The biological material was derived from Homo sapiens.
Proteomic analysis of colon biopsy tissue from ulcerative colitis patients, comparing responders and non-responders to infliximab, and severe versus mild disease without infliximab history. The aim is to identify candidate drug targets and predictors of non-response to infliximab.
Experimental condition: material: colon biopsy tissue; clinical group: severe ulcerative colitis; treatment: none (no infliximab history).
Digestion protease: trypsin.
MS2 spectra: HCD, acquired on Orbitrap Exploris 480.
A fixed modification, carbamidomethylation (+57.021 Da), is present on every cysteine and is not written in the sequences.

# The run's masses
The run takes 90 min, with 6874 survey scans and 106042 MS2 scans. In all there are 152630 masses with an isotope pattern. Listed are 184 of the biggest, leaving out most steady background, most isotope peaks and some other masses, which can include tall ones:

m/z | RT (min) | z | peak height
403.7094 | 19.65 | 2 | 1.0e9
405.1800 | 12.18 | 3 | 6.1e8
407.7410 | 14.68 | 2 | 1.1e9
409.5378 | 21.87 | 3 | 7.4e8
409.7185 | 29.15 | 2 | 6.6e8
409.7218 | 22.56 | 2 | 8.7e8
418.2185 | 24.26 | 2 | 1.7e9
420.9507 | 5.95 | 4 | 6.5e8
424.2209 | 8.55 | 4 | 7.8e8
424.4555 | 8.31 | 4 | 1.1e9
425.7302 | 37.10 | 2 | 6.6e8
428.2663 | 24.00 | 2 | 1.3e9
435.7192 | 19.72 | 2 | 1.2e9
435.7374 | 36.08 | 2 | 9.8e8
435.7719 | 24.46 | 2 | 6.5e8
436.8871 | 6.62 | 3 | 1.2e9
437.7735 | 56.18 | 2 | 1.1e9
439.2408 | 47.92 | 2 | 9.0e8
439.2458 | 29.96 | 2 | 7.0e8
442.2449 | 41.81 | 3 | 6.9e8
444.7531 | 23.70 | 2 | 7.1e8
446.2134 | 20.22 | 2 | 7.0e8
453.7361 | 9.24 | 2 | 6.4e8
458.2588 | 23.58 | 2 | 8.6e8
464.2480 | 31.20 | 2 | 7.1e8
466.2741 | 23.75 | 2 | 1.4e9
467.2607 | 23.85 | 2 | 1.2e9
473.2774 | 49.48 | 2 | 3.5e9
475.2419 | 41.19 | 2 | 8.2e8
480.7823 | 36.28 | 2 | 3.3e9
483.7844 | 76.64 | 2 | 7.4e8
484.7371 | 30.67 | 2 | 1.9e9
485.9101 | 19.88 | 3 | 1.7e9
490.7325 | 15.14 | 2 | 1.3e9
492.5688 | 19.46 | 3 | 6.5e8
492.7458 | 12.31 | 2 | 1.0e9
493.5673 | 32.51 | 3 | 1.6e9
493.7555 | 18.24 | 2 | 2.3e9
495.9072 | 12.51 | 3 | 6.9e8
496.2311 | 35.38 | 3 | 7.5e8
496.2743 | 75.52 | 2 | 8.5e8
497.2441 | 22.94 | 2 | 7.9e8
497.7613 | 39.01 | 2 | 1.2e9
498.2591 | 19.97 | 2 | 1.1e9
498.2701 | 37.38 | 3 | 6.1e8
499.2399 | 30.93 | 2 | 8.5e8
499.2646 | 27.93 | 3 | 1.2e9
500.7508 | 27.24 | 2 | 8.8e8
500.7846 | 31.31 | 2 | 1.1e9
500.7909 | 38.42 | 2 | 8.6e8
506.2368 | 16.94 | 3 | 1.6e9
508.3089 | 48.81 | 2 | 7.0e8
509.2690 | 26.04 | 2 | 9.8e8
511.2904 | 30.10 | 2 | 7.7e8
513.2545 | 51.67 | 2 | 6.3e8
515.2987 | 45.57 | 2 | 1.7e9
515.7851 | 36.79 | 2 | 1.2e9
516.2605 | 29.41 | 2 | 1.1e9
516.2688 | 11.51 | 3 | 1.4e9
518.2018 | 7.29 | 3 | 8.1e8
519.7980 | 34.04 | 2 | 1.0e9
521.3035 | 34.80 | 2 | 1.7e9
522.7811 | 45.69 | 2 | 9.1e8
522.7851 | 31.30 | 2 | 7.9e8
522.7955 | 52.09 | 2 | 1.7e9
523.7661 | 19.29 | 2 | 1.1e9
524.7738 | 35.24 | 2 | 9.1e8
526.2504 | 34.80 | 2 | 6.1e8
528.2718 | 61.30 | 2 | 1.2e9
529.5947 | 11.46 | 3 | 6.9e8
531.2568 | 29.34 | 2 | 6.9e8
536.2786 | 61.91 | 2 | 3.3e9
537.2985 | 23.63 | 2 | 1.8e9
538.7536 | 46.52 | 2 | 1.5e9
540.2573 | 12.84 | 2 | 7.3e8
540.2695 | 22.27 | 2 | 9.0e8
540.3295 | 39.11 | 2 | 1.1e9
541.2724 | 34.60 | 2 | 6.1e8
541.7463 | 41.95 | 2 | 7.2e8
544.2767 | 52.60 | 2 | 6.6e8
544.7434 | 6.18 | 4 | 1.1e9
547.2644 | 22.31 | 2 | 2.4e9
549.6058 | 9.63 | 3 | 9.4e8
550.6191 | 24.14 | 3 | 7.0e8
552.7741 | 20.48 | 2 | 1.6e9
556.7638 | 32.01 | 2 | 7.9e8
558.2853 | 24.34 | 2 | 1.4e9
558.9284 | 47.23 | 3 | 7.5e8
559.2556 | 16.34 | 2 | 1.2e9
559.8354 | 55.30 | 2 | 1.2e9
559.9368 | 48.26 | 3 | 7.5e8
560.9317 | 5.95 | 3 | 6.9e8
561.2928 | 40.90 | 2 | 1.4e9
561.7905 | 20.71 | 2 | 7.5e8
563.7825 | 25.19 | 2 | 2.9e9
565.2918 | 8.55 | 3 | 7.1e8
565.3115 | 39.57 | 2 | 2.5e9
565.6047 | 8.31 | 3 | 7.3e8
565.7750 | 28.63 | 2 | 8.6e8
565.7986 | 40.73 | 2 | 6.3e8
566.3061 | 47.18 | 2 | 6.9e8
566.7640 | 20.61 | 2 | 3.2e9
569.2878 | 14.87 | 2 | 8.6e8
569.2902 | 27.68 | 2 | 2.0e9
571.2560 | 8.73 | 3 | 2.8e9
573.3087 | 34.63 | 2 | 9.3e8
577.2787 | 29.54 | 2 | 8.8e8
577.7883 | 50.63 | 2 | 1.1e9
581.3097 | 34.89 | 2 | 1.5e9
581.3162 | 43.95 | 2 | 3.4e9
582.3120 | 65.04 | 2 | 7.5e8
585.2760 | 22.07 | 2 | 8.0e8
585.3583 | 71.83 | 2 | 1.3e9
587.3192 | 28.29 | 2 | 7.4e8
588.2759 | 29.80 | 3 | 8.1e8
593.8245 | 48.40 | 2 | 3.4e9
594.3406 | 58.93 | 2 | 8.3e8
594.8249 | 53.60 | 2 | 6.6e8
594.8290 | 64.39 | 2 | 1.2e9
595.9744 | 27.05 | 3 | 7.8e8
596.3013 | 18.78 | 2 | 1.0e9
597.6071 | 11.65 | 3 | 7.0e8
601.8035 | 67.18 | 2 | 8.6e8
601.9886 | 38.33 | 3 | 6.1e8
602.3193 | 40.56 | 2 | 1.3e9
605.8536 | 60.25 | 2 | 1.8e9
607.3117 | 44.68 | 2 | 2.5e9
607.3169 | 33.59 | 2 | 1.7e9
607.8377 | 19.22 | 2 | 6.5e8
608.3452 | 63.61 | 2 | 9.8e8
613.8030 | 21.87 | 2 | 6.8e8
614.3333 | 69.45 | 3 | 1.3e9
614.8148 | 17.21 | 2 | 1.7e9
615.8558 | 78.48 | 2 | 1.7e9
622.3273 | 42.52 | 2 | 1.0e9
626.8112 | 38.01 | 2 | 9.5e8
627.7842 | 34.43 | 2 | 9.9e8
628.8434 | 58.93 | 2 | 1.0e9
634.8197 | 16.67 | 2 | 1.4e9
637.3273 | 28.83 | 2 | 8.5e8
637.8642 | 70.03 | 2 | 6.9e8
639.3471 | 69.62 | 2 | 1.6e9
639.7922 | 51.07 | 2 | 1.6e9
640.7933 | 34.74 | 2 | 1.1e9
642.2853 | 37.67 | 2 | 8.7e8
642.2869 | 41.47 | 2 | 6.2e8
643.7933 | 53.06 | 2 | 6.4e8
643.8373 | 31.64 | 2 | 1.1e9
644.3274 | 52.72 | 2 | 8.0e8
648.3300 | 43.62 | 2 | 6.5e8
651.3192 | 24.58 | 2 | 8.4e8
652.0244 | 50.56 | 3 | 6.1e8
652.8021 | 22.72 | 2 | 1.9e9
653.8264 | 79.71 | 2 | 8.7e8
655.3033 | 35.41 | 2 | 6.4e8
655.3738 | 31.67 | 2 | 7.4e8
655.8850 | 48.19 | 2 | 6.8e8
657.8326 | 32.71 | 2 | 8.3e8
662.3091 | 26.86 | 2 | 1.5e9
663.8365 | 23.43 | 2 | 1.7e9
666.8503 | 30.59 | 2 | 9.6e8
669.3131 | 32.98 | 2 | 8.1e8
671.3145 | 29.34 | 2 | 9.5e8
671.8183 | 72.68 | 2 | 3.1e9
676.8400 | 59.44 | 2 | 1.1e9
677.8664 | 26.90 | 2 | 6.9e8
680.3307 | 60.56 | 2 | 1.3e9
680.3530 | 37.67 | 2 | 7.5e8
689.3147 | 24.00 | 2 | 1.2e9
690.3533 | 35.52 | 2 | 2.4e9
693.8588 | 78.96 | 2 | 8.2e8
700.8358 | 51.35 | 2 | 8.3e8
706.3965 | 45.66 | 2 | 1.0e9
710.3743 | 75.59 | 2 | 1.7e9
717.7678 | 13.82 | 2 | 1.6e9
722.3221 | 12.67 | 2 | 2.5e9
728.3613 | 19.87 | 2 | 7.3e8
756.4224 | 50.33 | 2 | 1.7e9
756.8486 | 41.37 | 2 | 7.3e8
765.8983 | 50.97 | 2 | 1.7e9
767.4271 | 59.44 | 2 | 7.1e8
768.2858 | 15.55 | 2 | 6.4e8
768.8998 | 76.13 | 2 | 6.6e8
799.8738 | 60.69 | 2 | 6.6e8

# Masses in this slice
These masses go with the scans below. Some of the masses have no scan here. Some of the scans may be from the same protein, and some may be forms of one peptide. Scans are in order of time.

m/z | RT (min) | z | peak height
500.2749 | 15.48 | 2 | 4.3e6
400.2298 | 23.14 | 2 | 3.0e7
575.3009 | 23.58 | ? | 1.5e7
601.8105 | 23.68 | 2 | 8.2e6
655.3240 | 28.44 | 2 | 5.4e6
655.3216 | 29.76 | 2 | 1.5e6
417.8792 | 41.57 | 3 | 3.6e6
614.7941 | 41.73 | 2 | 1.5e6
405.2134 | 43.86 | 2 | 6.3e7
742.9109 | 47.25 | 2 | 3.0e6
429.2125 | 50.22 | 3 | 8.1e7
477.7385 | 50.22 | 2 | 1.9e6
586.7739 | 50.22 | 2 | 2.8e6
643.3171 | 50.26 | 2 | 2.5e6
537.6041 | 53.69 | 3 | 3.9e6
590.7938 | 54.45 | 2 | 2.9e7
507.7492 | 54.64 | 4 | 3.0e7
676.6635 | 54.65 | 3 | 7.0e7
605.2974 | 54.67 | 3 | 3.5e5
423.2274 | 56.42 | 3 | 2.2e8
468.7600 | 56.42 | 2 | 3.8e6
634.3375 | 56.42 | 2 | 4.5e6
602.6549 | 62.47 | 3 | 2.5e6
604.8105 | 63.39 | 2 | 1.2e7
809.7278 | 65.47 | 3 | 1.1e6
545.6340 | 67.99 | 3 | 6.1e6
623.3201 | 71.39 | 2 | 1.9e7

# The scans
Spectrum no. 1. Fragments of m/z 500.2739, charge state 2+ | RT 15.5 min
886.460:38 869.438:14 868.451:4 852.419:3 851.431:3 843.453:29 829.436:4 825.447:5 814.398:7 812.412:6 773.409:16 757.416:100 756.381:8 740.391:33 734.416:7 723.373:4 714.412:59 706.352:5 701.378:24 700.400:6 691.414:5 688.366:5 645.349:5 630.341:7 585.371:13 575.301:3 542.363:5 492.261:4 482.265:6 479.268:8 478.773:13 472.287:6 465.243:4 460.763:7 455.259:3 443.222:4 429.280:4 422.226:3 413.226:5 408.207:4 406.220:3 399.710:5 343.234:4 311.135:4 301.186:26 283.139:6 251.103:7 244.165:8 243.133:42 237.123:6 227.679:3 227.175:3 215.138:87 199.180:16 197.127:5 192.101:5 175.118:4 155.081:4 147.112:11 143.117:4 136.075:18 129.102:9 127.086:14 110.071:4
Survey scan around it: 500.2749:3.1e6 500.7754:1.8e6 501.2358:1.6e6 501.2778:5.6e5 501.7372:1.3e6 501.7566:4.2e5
Proposed peptides:
1) LEGDLK(+43.01)GPK (weak)
2) IEGDLK(+43.01)GPK (weak)
From: Neuroblast differentiation-associated protein AHNAK (AHNAK, Q09666)
Labelled peaks under the best match: 127.09 is internal GP-CO, 129.10 is y1-H2O, 147.11 is y1, 155.08 is internal GP, 215.14 is a2, 243.13 is b2, 244.17 is y2, 301.19 is y3, 455.26 is y4-NH3, 472.29 is y4, 585.37 is y5, 700.40 is y6, 740.39 is y7-NH3, 756.38 is b7, 757.42 is y7, 868.45 is y8-H2O, 869.44 is y8-NH3, 886.46 is y8

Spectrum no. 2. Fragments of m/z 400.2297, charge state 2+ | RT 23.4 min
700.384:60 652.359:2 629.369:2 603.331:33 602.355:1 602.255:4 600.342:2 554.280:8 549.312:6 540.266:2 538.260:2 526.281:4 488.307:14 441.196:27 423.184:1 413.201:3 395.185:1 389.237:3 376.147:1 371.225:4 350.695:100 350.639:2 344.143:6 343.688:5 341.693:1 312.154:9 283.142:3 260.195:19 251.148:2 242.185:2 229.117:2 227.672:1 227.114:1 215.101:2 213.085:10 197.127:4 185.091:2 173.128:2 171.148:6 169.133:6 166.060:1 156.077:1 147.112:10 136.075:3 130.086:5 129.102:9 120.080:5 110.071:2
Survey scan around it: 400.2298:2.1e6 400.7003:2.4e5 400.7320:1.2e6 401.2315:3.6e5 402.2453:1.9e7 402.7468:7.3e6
Proposed peptides:
1) VPDVELK (weak)
2) VPDVEIK (weak)
From: Neuroblast differentiation-associated protein AHNAK (AHNAK, Q09666)
Labelled peaks under the best match: 129.10 is y1-H2O, 130.09 is y1-NH3, 147.11 is y1, 169.13 is a2, 185.09 is internal PD-CO, 197.13 is b2, 213.09 is internal PD, 215.10 is internal DV, 229.12 is internal VE, 242.19 is y2-H2O, 260.20 is y2, 312.15 is b3, 341.69 is y6-H2O 2+, 344.14 is internal DVE, 350.70 is y6 2+, 371.23 is y3-H2O, 389.24 is y3, 441.20 is internal PDVE, 488.31 is y4, 540.27 is b5, 554.28 is internal PDVEL, 603.33 is y5, 700.38 is y6

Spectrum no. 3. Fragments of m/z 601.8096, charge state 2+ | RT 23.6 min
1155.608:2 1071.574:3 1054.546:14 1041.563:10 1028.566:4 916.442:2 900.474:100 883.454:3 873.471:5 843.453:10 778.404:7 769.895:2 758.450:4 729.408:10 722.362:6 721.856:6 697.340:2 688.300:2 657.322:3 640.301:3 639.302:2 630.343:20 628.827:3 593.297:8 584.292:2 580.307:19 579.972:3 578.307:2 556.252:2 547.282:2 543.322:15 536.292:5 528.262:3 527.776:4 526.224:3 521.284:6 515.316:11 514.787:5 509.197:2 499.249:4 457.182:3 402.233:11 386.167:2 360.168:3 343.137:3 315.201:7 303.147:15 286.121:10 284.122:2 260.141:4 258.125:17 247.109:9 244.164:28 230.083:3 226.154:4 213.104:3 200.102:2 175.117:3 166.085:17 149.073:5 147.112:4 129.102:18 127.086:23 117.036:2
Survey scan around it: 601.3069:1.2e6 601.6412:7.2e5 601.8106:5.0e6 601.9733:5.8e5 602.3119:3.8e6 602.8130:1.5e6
Proposed peptides:
1) MK(+43.01)GNVDISAPK (strong)
From: Neuroblast differentiation-associated protein AHNAK (AHNAK, Q09666)
Labelled peaks: 129.10 is y1-H2O, 147.11 is y1, 226.15 is y2-H2O, 244.16 is y2, 286.12 is b2-NH3, 303.15 is b2, 315.20 is y3, 360.17 is b3, 386.17 is internal GNVD, 402.23 is y4, 457.18 is b4-NH3, 515.32 is y5, 527.78 is y10-NH3 2+, 536.29 is y10 2+, 556.25 is b5-NH3, 593.30 is precursor-NH3 2+, 630.34 is y6, 688.30 is b6, 729.41 is y7, 843.45 is y8, 883.45 is y9-NH3, 900.47 is y9, 1054.55 is y10-NH3, 1071.57 is y10

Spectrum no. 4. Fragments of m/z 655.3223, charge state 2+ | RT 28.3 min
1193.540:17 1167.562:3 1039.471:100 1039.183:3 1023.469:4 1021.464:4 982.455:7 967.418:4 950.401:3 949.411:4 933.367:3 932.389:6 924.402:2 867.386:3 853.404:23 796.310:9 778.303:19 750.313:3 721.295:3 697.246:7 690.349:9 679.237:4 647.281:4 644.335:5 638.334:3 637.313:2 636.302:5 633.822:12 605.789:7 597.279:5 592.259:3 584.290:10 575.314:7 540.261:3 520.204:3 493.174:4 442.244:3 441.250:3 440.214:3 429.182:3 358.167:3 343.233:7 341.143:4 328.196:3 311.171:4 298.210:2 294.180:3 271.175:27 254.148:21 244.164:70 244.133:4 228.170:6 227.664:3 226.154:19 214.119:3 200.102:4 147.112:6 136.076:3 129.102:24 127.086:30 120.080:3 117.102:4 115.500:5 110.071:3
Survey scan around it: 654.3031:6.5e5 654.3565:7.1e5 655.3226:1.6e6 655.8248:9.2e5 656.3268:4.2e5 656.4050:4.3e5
Proposed peptides:
1) VK(+43.01)GEYDMTVPK (strong)
2) (+43.01)-VKGEYDMTVPK (very weak)
From: Neuroblast differentiation-associated protein AHNAK (AHNAK, Q09666)
Labelled peaks under the best match: 129.10 is y1-H2O, 136.08 is immonium Y, 147.11 is y1, 226.15 is y2-H2O, 244.16 is y2, 254.15 is b2-NH3, 271.18 is b2, 311.17 is b3-NH3, 328.20 is b3, 343.23 is y3, 440.21 is b4-NH3, 575.31 is y5, 597.28 is y10-NH3 2+, 605.79 is y10 2+, 690.35 is y6, 853.40 is y7, 949.41 is b8-H2O, 967.42 is b8, 982.46 is y8, 1021.46 is y9-H2O, 1039.47 is y9, 1193.54 is y10-NH3

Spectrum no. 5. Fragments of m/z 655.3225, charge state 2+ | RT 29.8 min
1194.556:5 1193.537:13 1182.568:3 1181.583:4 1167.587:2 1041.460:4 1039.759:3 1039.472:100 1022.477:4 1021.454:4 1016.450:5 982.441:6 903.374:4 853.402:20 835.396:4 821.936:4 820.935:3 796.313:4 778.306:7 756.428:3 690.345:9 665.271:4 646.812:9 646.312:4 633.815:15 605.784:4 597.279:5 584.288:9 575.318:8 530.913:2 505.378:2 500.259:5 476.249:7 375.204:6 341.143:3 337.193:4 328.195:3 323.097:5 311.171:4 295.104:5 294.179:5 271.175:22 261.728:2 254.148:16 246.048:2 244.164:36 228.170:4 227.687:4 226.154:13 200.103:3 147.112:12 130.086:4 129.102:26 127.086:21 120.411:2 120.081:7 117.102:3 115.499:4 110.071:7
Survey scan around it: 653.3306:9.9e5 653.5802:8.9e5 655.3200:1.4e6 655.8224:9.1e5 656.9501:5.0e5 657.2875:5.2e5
The same precursor as scan 4. Recurring here: that scan's y1, y2, y5, y6, y7, y8, y9 and y10 2+.
Proposed peptides:
1) VK(+43.01)GEYDMTVPK (strong)
From: Neuroblast differentiation-associated protein AHNAK (AHNAK, Q09666)
Labelled peaks: 129.10 is y1-H2O, 130.09 is y1-NH3, 147.11 is y1, 226.15 is y2-H2O, 244.16 is y2, 254.15 is b2-NH3, 271.18 is b2, 311.17 is b3-NH3, 328.20 is b3, 575.32 is y5, 597.28 is y10-NH3 2+, 605.78 is y10 2+, 646.31 is precursor-H2O 2+, 646.81 is precursor-NH3 2+, 690.35 is y6, 835.40 is y7-H2O, 853.40 is y7, 982.44 is y8, 1021.45 is y9-H2O, 1039.47 is y9, 1193.54 is y10-NH3

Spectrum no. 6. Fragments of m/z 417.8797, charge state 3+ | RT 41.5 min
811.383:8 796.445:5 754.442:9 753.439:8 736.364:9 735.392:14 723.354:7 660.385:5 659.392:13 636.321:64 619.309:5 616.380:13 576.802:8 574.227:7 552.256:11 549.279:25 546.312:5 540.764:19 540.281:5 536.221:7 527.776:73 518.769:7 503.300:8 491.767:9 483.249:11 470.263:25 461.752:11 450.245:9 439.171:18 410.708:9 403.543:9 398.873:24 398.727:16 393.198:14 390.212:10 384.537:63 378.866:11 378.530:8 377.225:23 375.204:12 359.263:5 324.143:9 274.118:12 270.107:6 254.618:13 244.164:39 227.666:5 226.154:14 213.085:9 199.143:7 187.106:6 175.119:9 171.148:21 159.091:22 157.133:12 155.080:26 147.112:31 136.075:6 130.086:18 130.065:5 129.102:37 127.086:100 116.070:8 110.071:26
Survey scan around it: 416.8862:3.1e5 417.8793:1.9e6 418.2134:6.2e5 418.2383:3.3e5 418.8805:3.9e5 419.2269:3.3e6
Proposed peptides:
1) GPDWHLK(+43.01)MPK (moderate)
From: Neuroblast differentiation-associated protein AHNAK (AHNAK, Q09666), if the peptide is right
Labelled peaks: 110.07 is immonium H, 127.09 is a2, 129.10 is y1-H2O, 130.09 is y1-NH3, 147.11 is y1, 155.08 is b2, 159.09 is immonium W, 226.15 is y2-H2O, 244.16 is y2, 270.11 is b3, 375.20 is y3, 390.21 is y6-NH3 2+, 398.73 is y6 2+, 398.87 is y9 3+, 439.17 is internal DWH, 483.25 is y7-NH3 2+, 491.77 is y7 2+, 536.22 is internal PDWH, 540.76 is y8-NH3 2+, 549.28 is y8 2+, 552.26 is internal DWHL, 659.39 is y5, 796.45 is y6

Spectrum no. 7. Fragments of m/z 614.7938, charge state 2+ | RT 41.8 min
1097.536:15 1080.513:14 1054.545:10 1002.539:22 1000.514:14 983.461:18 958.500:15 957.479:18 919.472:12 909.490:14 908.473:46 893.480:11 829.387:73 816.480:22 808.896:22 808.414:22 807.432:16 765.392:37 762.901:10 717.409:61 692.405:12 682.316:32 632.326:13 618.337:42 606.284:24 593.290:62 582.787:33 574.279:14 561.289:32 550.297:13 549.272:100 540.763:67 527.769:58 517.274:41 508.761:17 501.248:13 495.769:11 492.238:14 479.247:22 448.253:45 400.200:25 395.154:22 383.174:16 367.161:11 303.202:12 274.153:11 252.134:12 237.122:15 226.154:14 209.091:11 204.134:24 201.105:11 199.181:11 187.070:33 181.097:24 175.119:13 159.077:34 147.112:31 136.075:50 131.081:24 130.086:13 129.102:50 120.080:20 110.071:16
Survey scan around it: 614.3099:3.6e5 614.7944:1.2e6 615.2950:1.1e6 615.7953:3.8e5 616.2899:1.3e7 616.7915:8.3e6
Proposed peptides: no reliable match

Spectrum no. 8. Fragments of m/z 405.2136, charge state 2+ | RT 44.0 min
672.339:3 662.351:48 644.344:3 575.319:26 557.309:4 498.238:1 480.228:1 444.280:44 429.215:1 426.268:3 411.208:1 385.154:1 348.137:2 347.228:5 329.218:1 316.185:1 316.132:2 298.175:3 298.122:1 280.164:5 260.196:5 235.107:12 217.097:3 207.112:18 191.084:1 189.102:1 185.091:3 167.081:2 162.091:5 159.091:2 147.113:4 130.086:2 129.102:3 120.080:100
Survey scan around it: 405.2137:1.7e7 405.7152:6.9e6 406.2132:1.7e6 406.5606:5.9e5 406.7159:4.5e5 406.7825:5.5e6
Proposed peptides:
1) FSMPSLK (very strong)
From: Neuroblast differentiation-associated protein AHNAK (AHNAK, Q09666)
Labelled peaks: 120.08 is immonium F, 129.10 is y1-H2O, 130.09 is y1-NH3, 147.11 is y1, 167.08 is internal PS-H2O, 185.09 is internal PS, 207.11 is a2, 217.10 is b2-H2O, 235.11 is b2, 260.20 is y2, 280.16 is internal PSL-H2O, 298.12 is internal SMP-H2O, 298.18 is internal PSL, 316.13 is internal SMP, 329.22 is y3-H2O, 347.23 is y3, 348.14 is b3-H2O, 426.27 is y4-H2O, 429.22 is internal MPSL, 444.28 is y4, 557.31 is y5-H2O, 575.32 is y5, 644.34 is y6-H2O, 662.35 is y6

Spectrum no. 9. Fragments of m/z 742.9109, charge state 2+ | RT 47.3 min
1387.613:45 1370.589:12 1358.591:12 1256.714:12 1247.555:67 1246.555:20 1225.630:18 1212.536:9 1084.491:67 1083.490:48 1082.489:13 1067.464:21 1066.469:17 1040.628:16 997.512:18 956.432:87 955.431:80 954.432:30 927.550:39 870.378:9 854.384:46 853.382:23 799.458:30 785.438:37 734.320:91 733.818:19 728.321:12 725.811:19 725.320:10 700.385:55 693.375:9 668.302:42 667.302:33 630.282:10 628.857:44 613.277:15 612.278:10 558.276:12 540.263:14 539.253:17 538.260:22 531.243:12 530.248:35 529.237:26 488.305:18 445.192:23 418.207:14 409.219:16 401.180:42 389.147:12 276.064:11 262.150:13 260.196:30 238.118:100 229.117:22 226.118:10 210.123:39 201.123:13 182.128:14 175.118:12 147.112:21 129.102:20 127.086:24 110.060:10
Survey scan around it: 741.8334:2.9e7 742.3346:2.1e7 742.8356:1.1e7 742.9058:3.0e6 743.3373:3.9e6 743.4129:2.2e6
Proposed peptides:
1) VESEIKVPDVELK (very strong)
From: Neuroblast differentiation-associated protein AHNAK (AHNAK, Q09666)
Labelled peaks: 129.10 is y1-H2O, 147.11 is y1, 201.12 is a2, 229.12 is b2, 260.20 is y2, 445.19 is b4, 488.31 is y4, 540.26 is b5-H2O, 558.28 is b5, 628.86 is y11 2+, 693.38 is y12 2+, 700.39 is y6, 785.44 is b7, 799.46 is y7, 927.55 is y8, 997.51 is b9, 1040.63 is y9, 1225.63 is b11, 1256.71 is y11

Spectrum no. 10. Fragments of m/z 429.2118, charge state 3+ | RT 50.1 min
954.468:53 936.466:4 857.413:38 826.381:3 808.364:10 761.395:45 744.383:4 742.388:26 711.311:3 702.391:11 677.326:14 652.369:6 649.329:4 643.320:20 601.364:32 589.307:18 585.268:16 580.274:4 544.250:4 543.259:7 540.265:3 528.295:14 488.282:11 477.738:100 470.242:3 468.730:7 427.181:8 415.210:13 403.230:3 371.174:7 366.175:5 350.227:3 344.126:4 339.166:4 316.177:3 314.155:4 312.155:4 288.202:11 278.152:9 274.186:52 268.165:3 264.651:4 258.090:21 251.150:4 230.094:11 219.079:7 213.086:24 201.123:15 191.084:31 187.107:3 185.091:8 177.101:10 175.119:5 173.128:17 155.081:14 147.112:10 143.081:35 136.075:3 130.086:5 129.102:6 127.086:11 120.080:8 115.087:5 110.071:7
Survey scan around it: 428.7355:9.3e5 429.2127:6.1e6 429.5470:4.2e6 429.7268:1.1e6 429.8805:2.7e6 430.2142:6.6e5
Proposed peptides:
1) ISMPDVDLHMK (very strong)
From: Neuroblast differentiation-associated protein AHNAK (AHNAK, Q09666)
Labelled peaks: 110.07 is immonium H, 129.10 is y1-H2O, 130.09 is y1-NH3, 147.11 is y1, 173.13 is a2, 185.09 is internal PD-CO, 191.08 is internal SM-CO, 201.12 is b2, 213.09 is internal PD, 219.08 is internal SM, 251.15 is internal LH, 264.65 is y4 2+, 278.15 is y2, 312.16 is internal PDV, 314.16 is b3-H2O, 344.13 is internal MPD, 366.18 is internal DLH, 415.21 is y3, 427.18 is internal PDVD, 468.73 is y8-H2O 2+, 477.74 is y8 2+, 528.30 is y4, 540.27 is internal PDVDL, 543.26 is y9 2+, 643.32 is precursor 2+, 677.33 is internal PDVDLH, 742.39 is y6, 857.41 is y7, 936.47 is y8-H2O, 954.47 is y8

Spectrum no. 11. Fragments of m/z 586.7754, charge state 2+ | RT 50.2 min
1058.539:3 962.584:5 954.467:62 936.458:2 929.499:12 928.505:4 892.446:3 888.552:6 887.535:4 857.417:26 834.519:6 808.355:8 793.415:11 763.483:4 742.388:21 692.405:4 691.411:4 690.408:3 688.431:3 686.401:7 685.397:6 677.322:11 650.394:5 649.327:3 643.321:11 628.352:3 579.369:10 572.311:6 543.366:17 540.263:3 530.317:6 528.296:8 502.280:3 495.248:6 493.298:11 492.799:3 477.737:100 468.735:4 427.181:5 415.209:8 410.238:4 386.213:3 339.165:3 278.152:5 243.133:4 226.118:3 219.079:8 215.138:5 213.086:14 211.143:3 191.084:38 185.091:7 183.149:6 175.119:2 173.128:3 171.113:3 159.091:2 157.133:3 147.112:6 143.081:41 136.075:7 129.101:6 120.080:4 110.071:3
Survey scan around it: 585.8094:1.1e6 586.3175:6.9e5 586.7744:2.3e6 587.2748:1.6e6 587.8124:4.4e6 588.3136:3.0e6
Against scan 10, the neutral mass is about 113.08 Da lighter. The two peak together, so the shorter may have broken off the longer in the ion source. Shared peaks include that scan's y1, y2, y3, y4, y6, y7, y8 and y8 2+.
Proposed peptides:
1) SMPDVDLHMK (very strong)
From: Neuroblast differentiation-associated protein AHNAK (AHNAK, Q09666)
Labelled peaks: 110.07 is immonium H, 129.10 is y1-H2O, 147.11 is y1, 185.09 is internal PD-CO, 191.08 is a2, 213.09 is internal PD, 219.08 is b2, 278.15 is y2, 415.21 is y3, 427.18 is internal PDVD, 468.74 is y8-H2O 2+, 477.74 is y8 2+, 528.30 is y4, 540.26 is internal PDVDL, 643.32 is y5, 677.32 is internal PDVDLH, 742.39 is y6, 857.42 is y7, 936.46 is y8-H2O, 954.47 is y8

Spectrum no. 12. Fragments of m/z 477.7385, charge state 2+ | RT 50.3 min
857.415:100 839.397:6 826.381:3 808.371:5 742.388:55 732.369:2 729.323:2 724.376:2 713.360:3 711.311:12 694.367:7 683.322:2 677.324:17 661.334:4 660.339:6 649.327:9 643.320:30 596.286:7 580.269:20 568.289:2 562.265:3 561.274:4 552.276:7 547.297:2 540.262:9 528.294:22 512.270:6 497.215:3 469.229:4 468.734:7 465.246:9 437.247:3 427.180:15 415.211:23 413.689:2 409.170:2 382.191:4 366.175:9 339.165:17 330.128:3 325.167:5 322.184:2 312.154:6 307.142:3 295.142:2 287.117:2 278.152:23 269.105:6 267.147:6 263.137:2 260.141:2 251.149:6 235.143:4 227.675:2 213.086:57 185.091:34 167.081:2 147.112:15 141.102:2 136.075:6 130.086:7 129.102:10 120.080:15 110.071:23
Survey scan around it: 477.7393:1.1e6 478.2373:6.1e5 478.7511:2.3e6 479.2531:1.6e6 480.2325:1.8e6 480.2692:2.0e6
Relative to scan 11, this peptide measures about 218.07 Da lighter. The two peak together, so the shorter may have broken off the longer in the ion source. Shared peaks include scan 11's y1, y2, y3, y4, y5, y6 and y7.
Proposed peptides:
1) PDVDLHMK (very strong)
From: Neuroblast differentiation-associated protein AHNAK (AHNAK, Q09666)
Labelled peaks: 110.07 is immonium H, 129.10 is y1-H2O, 130.09 is y1-NH3, 147.11 is y1, 185.09 is a2, 213.09 is b2, 251.15 is internal LH, 260.14 is y2-H2O, 269.11 is internal HM, 278.15 is y2, 312.15 is b3, 330.13 is internal DVD, 339.17 is b6 2+, 366.18 is internal DLH, 382.19 is internal LHM, 409.17 is b4-H2O, 415.21 is y3, 427.18 is b4, 465.25 is internal VDLH, 468.73 is precursor-H2O 2+, 497.22 is internal DLHM, 512.27 is a5, 528.29 is y4, 540.26 is b5, 643.32 is y5, 649.33 is a6, 677.32 is b6, 724.38 is y6-H2O, 742.39 is y6, 839.40 is y7-H2O, 857.42 is y7

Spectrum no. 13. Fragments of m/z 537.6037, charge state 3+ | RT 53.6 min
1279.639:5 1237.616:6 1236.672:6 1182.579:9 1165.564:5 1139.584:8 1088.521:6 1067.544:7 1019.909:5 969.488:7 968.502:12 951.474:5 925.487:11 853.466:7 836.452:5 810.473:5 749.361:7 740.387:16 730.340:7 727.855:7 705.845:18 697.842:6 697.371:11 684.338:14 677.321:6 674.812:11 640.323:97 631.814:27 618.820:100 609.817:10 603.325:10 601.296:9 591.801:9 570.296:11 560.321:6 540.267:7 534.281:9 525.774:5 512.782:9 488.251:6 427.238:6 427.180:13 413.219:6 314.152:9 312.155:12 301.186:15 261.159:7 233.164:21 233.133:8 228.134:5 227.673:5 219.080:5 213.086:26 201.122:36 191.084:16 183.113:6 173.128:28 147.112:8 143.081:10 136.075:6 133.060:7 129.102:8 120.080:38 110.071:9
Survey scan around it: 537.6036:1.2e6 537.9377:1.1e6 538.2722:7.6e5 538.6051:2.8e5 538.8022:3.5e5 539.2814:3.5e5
Against scan 10, the neutral mass is about 325.18 Da heavier. Shared peaks include that scan's b2 and y1. Shifted by that mass, divided by the ion's charge: that scan's y2 to 603.33 (y5 here), y3 to 740.39 (y6 here), y4 to 853.47 (y7 here), y4 2+ to 427.24 (y7 2+ here), y7 to 1182.58 (y10 here).
Proposed peptides:
1) ISMPDVDLHMK(+43.01)GPK (strong)
From: Neuroblast differentiation-associated protein AHNAK (AHNAK, Q09666)
Labelled peaks: 110.07 is immonium H, 129.10 is y1-H2O, 147.11 is y1, 173.13 is a2, 183.11 is b2-H2O, 191.08 is internal SM-CO, 201.12 is b2, 213.09 is internal PD, 219.08 is internal SM, 228.13 is y4-NH3 2+, 301.19 is y3, 312.16 is internal PDV, 314.15 is b3-H2O, 427.18 is internal PDVD, 427.24 is y7 2+, 525.77 is y9-NH3 2+, 534.28 is y9 2+, 540.27 is internal PDVDL, 591.80 is y10 2+, 603.33 is y5, 631.81 is y11-NH3 2+, 640.32 is y11 2+, 677.32 is internal PDVDLH, 705.85 is y12 2+, 740.39 is y6, 749.36 is y13 2+, 836.45 is y7-NH3, 853.47 is y7, 951.47 is y8-NH3, 968.50 is y8, 1165.56 is y10-NH3, 1182.58 is y10, 1279.64 is y11

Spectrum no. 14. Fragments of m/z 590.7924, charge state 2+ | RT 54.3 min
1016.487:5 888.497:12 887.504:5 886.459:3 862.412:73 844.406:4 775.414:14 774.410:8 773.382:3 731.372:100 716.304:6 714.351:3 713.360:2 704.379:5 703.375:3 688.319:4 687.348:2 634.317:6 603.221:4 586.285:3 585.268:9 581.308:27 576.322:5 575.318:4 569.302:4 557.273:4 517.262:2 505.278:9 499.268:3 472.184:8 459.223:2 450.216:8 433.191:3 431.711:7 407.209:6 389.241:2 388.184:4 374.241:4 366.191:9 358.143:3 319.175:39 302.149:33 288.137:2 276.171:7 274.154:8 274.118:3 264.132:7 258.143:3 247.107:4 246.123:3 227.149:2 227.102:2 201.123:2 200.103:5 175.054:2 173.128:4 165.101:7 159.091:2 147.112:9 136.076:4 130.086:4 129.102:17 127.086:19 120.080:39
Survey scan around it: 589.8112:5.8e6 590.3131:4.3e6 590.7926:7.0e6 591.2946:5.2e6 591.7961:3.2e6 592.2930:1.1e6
Proposed peptides:
1) FK(+43.01)MPEMNIK (strong)
From: Neuroblast differentiation-associated protein AHNAK (AHNAK, Q09666)
Labelled peaks: 120.08 is immonium F, 129.10 is y1-H2O, 130.09 is y1-NH3, 147.11 is y1, 227.10 is internal PE, 302.15 is b2-NH3, 319.18 is b2, 358.14 is internal MPE, 366.19 is y6 2+, 374.24 is y3, 431.71 is y7 2+, 433.19 is b3-NH3, 450.22 is b3, 472.18 is internal PEMN, 505.28 is y4, 517.26 is y8 2+, 585.27 is internal PEMNI, 634.32 is y5, 713.36 is y6-H2O, 714.35 is y6-NH3, 731.37 is y6, 844.41 is y7-H2O, 862.41 is y7

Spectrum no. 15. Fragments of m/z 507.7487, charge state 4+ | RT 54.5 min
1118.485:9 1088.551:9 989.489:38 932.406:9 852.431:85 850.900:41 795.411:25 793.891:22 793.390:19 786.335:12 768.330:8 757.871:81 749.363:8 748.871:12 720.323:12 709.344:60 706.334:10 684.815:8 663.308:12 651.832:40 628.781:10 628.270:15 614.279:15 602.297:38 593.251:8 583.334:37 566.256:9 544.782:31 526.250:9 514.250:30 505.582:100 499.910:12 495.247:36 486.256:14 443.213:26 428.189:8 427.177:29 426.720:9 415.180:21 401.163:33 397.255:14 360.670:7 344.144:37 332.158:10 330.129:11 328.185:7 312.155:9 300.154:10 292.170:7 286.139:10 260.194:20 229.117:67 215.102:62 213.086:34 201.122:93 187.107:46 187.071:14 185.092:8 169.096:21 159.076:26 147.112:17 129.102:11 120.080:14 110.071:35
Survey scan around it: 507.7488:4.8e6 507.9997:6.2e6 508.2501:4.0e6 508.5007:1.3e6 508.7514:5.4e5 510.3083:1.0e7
Proposed peptides:
1) VDIDAPDVDVHGPDWHLK (very strong)
From: Neuroblast differentiation-associated protein AHNAK (AHNAK, Q09666)
Labelled peaks: 110.07 is immonium H, 129.10 is y1-H2O, 147.11 is y1, 159.08 is internal DA-CO, 169.10 is internal AP, 185.09 is internal PD-CO, 187.07 is internal DA, 187.11 is a2, 201.12 is internal DI-CO, 213.09 is internal PD, 215.10 is b2, 229.12 is internal DI, 260.19 is y2, 292.17 is y4 2+, 300.15 is internal IDA, 312.16 is internal PDV, 328.19 is b3, 330.13 is internal DVD, 344.14 is internal DID, 397.26 is y3, 415.18 is internal DIDA, 426.72 is y7 2+, 443.21 is b4, 486.26 is a5, 495.25 is y8 2+, 505.58 is y13 3+, 514.25 is b5, 526.25 is internal PDVDV, 544.78 is y9 2+, 583.33 is y4, 602.30 is y10 2+, 651.83 is y11 2+, 663.31 is internal PDVDVH, 709.34 is y12 2+, 748.87 is y13-H2O 2+, 749.36 is y13-NH3 2+, 757.87 is y13 2+, 793.39 is y14 2+, 793.89 is y14 2+ 13C, 795.41 is y6, 850.90 is y15 2+, 852.43 is y7, 989.49 is y8, 1088.55 is y9

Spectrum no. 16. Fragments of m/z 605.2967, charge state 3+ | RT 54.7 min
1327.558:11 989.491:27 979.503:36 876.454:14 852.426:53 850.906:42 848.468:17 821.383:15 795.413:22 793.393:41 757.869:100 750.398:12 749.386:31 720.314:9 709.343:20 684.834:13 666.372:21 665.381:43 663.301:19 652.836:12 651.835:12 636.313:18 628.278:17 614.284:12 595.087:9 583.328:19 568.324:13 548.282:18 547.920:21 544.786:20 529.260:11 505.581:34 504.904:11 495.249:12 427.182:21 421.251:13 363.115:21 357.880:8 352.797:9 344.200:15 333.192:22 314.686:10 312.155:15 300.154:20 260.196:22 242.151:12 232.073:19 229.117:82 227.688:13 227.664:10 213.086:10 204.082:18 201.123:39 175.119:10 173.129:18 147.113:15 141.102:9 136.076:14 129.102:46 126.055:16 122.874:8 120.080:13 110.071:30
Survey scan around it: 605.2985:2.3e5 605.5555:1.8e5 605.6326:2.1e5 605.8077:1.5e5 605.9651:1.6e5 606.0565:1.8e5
Relative to scan 15, the neutral mass is about 214.10 Da lighter. Recurring here: that scan's y8 2+, y9 2+, y11 2+, y12 2+, y13 2+, y13 3+, y14 2+ and y15 2+. Shifted by that mass: scan 15's b4 to 229.12 (b2 here), b5 to 300.15 (b3 here).
Proposed peptides:
1) IDAPDVDVHGPDWHLK (very strong)
From: Neuroblast differentiation-associated protein AHNAK (AHNAK, Q09666)
Labelled peaks: 110.07 is immonium H, 129.10 is y1-H2O, 147.11 is y1, 201.12 is a2, 213.09 is internal PD, 229.12 is b2, 260.20 is y2, 300.15 is b3, 312.16 is internal PDV, 427.18 is internal PDVD, 495.25 is y8 2+, 505.58 is y13 3+, 529.26 is y14 3+, 544.79 is y9 2+, 583.33 is y4, 651.84 is y11 2+, 709.34 is y12 2+, 757.87 is y13 2+, 793.39 is y14 2+, 795.41 is y6, 850.91 is y15 2+, 852.43 is y7, 989.49 is y8

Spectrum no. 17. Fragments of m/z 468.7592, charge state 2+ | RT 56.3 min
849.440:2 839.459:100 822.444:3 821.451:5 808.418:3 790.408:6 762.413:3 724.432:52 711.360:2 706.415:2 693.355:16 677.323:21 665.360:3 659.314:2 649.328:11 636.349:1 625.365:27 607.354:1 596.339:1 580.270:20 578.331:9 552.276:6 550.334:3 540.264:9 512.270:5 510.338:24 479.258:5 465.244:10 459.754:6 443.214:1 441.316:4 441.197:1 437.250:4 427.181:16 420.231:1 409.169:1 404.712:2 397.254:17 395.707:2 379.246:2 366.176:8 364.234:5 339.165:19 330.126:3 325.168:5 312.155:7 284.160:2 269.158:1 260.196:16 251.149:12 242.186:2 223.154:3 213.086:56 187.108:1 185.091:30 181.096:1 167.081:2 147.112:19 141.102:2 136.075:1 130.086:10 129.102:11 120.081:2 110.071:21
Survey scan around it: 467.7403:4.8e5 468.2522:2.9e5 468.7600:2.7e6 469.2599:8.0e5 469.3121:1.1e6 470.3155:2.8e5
Proposed peptides:
1) PDVDLHLK (very strong)
From: Neuroblast differentiation-associated protein AHNAK (AHNAK, Q09666)
Labelled peaks: 110.07 is immonium H, 129.10 is y1-H2O, 130.09 is y1-NH3, 147.11 is y1, 185.09 is a2, 213.09 is b2, 223.15 is internal LH-CO, 242.19 is y2-H2O, 251.15 is internal LH, 260.20 is y2, 284.16 is a3, 312.16 is b3, 330.13 is internal DVD, 339.17 is b6 2+, 364.23 is internal LHL, 366.18 is internal DLH, 379.25 is y3-H2O, 395.71 is b7 2+, 397.25 is y3, 409.17 is b4-H2O, 420.23 is y7 2+, 427.18 is b4, 443.21 is internal DVDL, 459.75 is precursor-H2O 2+, 465.24 is internal VDLH, 479.26 is internal DLHL, 510.34 is y4, 512.27 is a5, 540.26 is b5, 607.35 is y5-H2O, 625.37 is y5, 649.33 is a6, 659.31 is b6-H2O, 677.32 is b6, 724.43 is y6, 762.41 is a7, 790.41 is b7, 821.45 is y7-H2O, 839.46 is y7

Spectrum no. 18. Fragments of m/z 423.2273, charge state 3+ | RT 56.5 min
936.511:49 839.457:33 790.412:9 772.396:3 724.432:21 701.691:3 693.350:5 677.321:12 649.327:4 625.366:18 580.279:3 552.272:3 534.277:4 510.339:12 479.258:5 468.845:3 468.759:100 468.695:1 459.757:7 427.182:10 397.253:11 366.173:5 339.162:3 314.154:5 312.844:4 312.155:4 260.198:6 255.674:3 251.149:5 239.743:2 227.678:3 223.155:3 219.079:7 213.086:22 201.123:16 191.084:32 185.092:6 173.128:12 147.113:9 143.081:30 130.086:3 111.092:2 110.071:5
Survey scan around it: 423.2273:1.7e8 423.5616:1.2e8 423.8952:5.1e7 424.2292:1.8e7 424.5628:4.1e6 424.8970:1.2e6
Against scan 17, this peptide measures about 331.16 Da heavier. The two peak together, so the shorter may have broken off the longer in the ion source. The peaks in common include that scan's y1, y2, y3, y4, y5, y6 and y7.
Proposed peptides:
1) ISMPDVDLHLK (very strong)
From: Neuroblast differentiation-associated protein AHNAK (AHNAK, Q09666)
Labelled peaks: 110.07 is immonium H, 130.09 is y1-NH3, 147.11 is y1, 173.13 is a2, 185.09 is internal PD-CO, 191.08 is internal SM-CO, 201.12 is b2, 213.09 is internal PD, 219.08 is internal SM, 223.16 is internal LH-CO, 251.15 is internal LH, 255.67 is y4 2+, 260.20 is y2, 312.16 is internal PDV, 312.84 is y8 3+, 314.15 is b3-H2O, 366.17 is internal DLH, 397.25 is y3, 427.18 is internal PDVD, 459.76 is y8-H2O 2+, 468.76 is y8 2+, 479.26 is internal DLHL, 510.34 is y4, 534.28 is y9 2+, 552.27 is b10-H2O 2+, 625.37 is y5, 677.32 is internal PDVDLH, 724.43 is y6, 839.46 is y7, 936.51 is y8

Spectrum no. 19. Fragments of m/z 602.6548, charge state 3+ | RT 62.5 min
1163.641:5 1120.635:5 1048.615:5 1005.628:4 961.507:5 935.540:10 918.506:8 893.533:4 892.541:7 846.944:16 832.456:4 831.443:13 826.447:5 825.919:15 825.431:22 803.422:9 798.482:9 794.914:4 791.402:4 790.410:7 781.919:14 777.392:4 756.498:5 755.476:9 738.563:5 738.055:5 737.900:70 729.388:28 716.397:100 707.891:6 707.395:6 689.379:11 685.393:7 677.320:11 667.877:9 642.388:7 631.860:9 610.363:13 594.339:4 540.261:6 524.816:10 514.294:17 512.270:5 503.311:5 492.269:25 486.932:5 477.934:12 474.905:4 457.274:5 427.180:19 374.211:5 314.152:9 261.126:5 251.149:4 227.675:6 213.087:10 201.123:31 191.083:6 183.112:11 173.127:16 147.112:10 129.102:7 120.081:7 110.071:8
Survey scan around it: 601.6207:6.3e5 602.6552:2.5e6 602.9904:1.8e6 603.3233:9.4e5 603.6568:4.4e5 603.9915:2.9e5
Relative to scan 18, this peptide measures about 538.28 Da heavier. The peaks in common include that scan's b2 and y1. Shifted by that mass, divided by the ion's charge: scan 18's y2 to 798.48 (y7 here), y3 to 935.54 (y8 here), y4 to 1048.62 (y9 here), y4 2+ to 524.82 (y9 2+ here), y5 to 1163.64 (y10 here).
Proposed peptides:
1) ISMPDVDLHLK(+43.01)GPNVK (strong)
From: Neuroblast differentiation-associated protein AHNAK (AHNAK, Q09666)
Labelled peaks: 110.07 is immonium H, 129.10 is y1-H2O, 147.11 is y1, 173.13 is a2, 183.11 is b2-H2O, 201.12 is b2, 213.09 is internal PD, 251.15 is internal LH, 314.15 is b3-H2O, 427.18 is internal PDVD, 457.27 is y4, 492.27 is y13 3+, 514.29 is y5, 524.82 is y9 2+, 540.26 is internal PDVDL, 631.86 is y11 2+, 677.32 is internal PDVDLH, 685.39 is y6, 689.38 is y12 2+, 729.39 is y13-NH3 2+, 737.90 is y13 2+, 794.91 is y14-NH3 2+, 798.48 is y7, 803.42 is y14 2+, 846.94 is y15 2+, 918.51 is y8-NH3, 935.54 is y8, 1048.62 is y9, 1163.64 is y10

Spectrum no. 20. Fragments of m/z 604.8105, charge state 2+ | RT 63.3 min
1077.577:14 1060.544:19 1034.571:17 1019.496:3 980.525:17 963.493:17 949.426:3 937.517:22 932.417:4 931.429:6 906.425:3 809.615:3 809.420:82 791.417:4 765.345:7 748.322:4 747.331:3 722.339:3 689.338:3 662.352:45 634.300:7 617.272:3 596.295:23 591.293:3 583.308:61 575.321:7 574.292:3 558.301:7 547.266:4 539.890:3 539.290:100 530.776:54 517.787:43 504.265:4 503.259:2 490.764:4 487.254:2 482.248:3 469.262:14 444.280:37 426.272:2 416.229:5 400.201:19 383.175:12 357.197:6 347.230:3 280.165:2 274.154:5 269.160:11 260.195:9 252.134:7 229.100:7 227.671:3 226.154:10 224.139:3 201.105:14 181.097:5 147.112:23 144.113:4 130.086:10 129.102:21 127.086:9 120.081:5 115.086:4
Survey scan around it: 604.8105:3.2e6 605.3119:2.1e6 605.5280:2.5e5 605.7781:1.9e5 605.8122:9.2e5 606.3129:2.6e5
Relative to scan 8, the neutral mass is about 399.19 Da heavier. Recurring here: that scan's y1, y2, y3, y4, y5 and y6. Moved by the same mass: scan 8's b2 to 634.30 (b5 here).
Proposed peptides:
1) MPK(+43.01)FSMPSLK (strong)
From: Neuroblast differentiation-associated protein AHNAK (AHNAK, Q09666)
Labelled peaks: 120.08 is immonium F, 129.10 is y1-H2O, 130.09 is y1-NH3, 147.11 is y1, 201.11 is a2, 229.10 is b2, 260.20 is y2, 269.16 is internal PK(+43.01), 347.23 is y3, 383.18 is b6 2+, 400.20 is b3, 416.23 is internal PK(+43.01)F, 426.27 is y4-H2O, 444.28 is y4, 482.25 is y8-NH3 2+, 490.76 is y8 2+, 503.26 is internal PK(+43.01)FS, 530.78 is y9-NH3 2+, 539.29 is y9 2+, 547.27 is b4, 575.32 is y5, 596.30 is precursor-NH3 2+, 617.27 is b5-NH3, 634.30 is b5, 662.35 is y6, 747.33 is b6-H2O, 765.35 is b6, 791.42 is y7-H2O, 809.42 is y7, 949.43 is b8, 963.49 is y8-NH3, 980.53 is y8, 1060.54 is y9-NH3, 1077.58 is y9

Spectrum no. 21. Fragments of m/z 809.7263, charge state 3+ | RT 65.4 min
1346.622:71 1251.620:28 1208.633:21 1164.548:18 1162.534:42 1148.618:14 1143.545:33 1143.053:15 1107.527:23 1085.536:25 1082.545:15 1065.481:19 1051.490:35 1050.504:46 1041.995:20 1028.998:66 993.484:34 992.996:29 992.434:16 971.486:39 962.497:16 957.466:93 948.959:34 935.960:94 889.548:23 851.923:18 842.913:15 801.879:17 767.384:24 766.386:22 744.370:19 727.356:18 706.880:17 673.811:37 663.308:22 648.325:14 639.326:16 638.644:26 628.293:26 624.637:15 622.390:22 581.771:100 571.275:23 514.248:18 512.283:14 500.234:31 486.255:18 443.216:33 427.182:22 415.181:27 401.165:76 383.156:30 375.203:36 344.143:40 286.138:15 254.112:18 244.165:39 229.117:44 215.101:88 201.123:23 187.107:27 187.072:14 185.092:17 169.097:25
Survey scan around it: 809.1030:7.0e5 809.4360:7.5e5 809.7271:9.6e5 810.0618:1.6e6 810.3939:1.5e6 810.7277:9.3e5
Proposed peptides:
1) VDIDAPDVDVHGPDWHLK(+43.01)MPK (very weak)
From: Neuroblast differentiation-associated protein AHNAK (AHNAK, Q09666), if the peptide is right
Labelled peaks: 187.11 is a2, 215.10 is b2, 244.17 is y2, 344.14 is internal DID, 375.20 is y3, 415.18 is internal DIDA, 427.18 is internal PDVD, 443.22 is b4, 486.26 is a5, 514.25 is b5, 663.31 is internal PDVDVH, 744.37 is y12 2+, 801.88 is y13 2+, 842.91 is y14-NH3 2+, 948.96 is y16-NH3 2+, 957.47 is y16 2+, 993.00 is y17 2+, 1042.00 is y18-NH3 2+, 1050.50 is y18 2+, 1164.55 is y20 2+, 1251.62 is y10

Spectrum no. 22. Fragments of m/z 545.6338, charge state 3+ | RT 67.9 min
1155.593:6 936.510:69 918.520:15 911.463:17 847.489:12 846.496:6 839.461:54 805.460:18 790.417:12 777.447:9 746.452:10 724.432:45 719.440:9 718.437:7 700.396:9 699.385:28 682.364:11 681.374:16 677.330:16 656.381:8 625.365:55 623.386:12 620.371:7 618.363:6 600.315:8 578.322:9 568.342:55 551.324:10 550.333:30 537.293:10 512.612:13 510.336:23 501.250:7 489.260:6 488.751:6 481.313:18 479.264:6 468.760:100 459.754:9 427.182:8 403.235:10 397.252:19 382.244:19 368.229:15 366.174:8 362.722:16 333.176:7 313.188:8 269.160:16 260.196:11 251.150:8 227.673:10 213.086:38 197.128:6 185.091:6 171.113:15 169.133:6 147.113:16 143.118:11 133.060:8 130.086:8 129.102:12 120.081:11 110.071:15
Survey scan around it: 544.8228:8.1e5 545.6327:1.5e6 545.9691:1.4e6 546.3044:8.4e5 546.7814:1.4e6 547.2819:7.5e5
Compared with scan 18, this peptide measures about 367.22 Da heavier. Shared peaks include that scan's y2, y3, y4, y5, y6, y7, y8 and y8 2+. Shifted by that mass: scan 18's b2 to 568.34 (b5 here).
Proposed peptides:
1) (+43.01)-VPKISMPDVDLHLK (strong)
From: Neuroblast differentiation-associated protein AHNAK (AHNAK, Q09666)
Labelled peaks: 110.07 is immonium H, 129.10 is y1-H2O, 130.09 is y1-NH3, 147.11 is y1, 185.09 is internal PD-CO, 213.09 is internal PD, 251.15 is internal LH, 260.20 is y2, 313.19 is y5 2+, 362.72 is y6 2+, 366.17 is internal DLH, 368.23 is b3, 397.25 is y3, 427.18 is internal PDVD, 459.75 is y8-H2O 2+, 468.76 is y8 2+, 479.26 is internal DLHL, 481.31 is b4, 510.34 is y4, 550.33 is b5-H2O, 568.34 is b5, 625.37 is y5, 681.37 is b6-H2O, 682.36 is b6-NH3, 699.39 is b6, 724.43 is y6, 839.46 is y7, 911.46 is b8, 936.51 is y8

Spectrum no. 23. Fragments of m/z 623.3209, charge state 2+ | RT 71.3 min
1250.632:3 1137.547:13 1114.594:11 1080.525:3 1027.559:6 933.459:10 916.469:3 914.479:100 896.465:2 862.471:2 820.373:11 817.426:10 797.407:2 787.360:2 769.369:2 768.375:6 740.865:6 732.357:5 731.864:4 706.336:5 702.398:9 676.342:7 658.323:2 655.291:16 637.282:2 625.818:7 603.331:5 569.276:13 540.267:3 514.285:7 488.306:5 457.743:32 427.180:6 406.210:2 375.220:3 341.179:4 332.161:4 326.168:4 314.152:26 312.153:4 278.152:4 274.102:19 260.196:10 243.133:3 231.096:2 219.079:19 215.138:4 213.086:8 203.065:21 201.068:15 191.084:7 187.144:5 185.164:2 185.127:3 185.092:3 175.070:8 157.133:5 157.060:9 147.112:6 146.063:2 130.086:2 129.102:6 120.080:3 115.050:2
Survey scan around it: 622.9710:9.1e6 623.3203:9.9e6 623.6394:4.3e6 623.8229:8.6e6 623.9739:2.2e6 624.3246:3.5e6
Proposed peptides:
1) MSLPDVDLDLK (very strong)
From: Neuroblast differentiation-associated protein AHNAK (AHNAK, Q09666)
Labelled peaks: 129.10 is y1-H2O, 130.09 is y1-NH3, 147.11 is y1, 185.09 is internal PD-CO, 191.08 is a2, 201.07 is b2-H2O, 213.09 is internal PD, 219.08 is b2, 260.20 is y2, 312.15 is internal PDV, 314.15 is b3-H2O, 326.17 is internal LPD, 332.16 is b3, 375.22 is y3, 427.18 is internal PDVD, 457.74 is y8 2+, 488.31 is y4, 514.29 is y9 2+, 540.27 is internal PDVDL, 603.33 is y5, 655.29 is internal PDVDLD, 702.40 is y6, 817.43 is y7, 896.47 is y8-H2O, 914.48 is y8, 1027.56 is y9, 1114.59 is y10
Looks chimeric with: SDALETLGFLNHYQMK (3+, m/z 622.97): 203.07 is b2, 274.10 is b3, 278.15 is y2, 406.21 is y3, 569.28 is y4, 820.37 is y6, 933.46 is y7, 1080.53 is y8, 1137.55 is y9, 1250.63 is y10

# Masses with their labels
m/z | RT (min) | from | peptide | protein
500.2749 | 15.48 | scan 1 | LEGDLK(+43.01)GPK (I or L uncertain) | AHNAK
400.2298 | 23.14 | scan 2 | VPDVELK (I or L uncertain) | AHNAK
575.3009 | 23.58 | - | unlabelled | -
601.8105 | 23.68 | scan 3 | MK(+43.01)GNVDISAPK | AHNAK
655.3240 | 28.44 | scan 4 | VK(+43.01)GEYDMTVPK (site uncertain) | AHNAK
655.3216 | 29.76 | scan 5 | VK(+43.01)GEYDMTVPK | AHNAK
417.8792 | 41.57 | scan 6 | GPDWHLK(+43.01)MPK (uncertain) | AHNAK, if the peptide is right
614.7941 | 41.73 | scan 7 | unlabelled | -
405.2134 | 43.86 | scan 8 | FSMPSLK | AHNAK
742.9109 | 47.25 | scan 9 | VESEIKVPDVELK | AHNAK
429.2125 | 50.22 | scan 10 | ISMPDVDLHMK | AHNAK
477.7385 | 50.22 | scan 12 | PDVDLHMK | AHNAK
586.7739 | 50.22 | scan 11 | SMPDVDLHMK | AHNAK
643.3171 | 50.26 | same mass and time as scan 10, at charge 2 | ISMPDVDLHMK | AHNAK
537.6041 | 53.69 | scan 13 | ISMPDVDLHMK(+43.01)GPK | AHNAK
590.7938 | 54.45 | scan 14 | FK(+43.01)MPEMNIK | AHNAK
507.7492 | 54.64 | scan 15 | VDIDAPDVDVHGPDWHLK | AHNAK
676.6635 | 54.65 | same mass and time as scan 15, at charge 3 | VDIDAPDVDVHGPDWHLK | AHNAK
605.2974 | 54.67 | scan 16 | IDAPDVDVHGPDWHLK | AHNAK
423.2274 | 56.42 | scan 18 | ISMPDVDLHLK | AHNAK
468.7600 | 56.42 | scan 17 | PDVDLHLK | AHNAK
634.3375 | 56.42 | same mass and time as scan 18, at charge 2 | ISMPDVDLHLK | AHNAK
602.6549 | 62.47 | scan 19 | ISMPDVDLHLK(+43.01)GPNVK | AHNAK
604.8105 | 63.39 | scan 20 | MPK(+43.01)FSMPSLK | AHNAK
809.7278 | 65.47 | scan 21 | VDIDAPDVDVHGPDWHLK(+43.01)MPK (only a guess) | AHNAK, if the peptide is right
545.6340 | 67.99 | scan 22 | (+43.01)-VPKISMPDVDLHLK | AHNAK
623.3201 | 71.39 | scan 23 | MSLPDVDLDLK | AHNAK

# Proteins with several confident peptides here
- Scans 1, 2, 3, 4, 5, 8, 9, 10, 11, 12, 13, 14, 15, 16, 17, 18, 19, 20, 22 and 23: 19 peptides of Neuroblast differentiation-associated protein AHNAK (AHNAK, Q09666). These scans cover residues 731-748, 806-833, 843-855, 946-979, 1003-1012, 1067-1077 and 1081-1091 of its 5890 residues. Scans 6 and 21 may belong here too.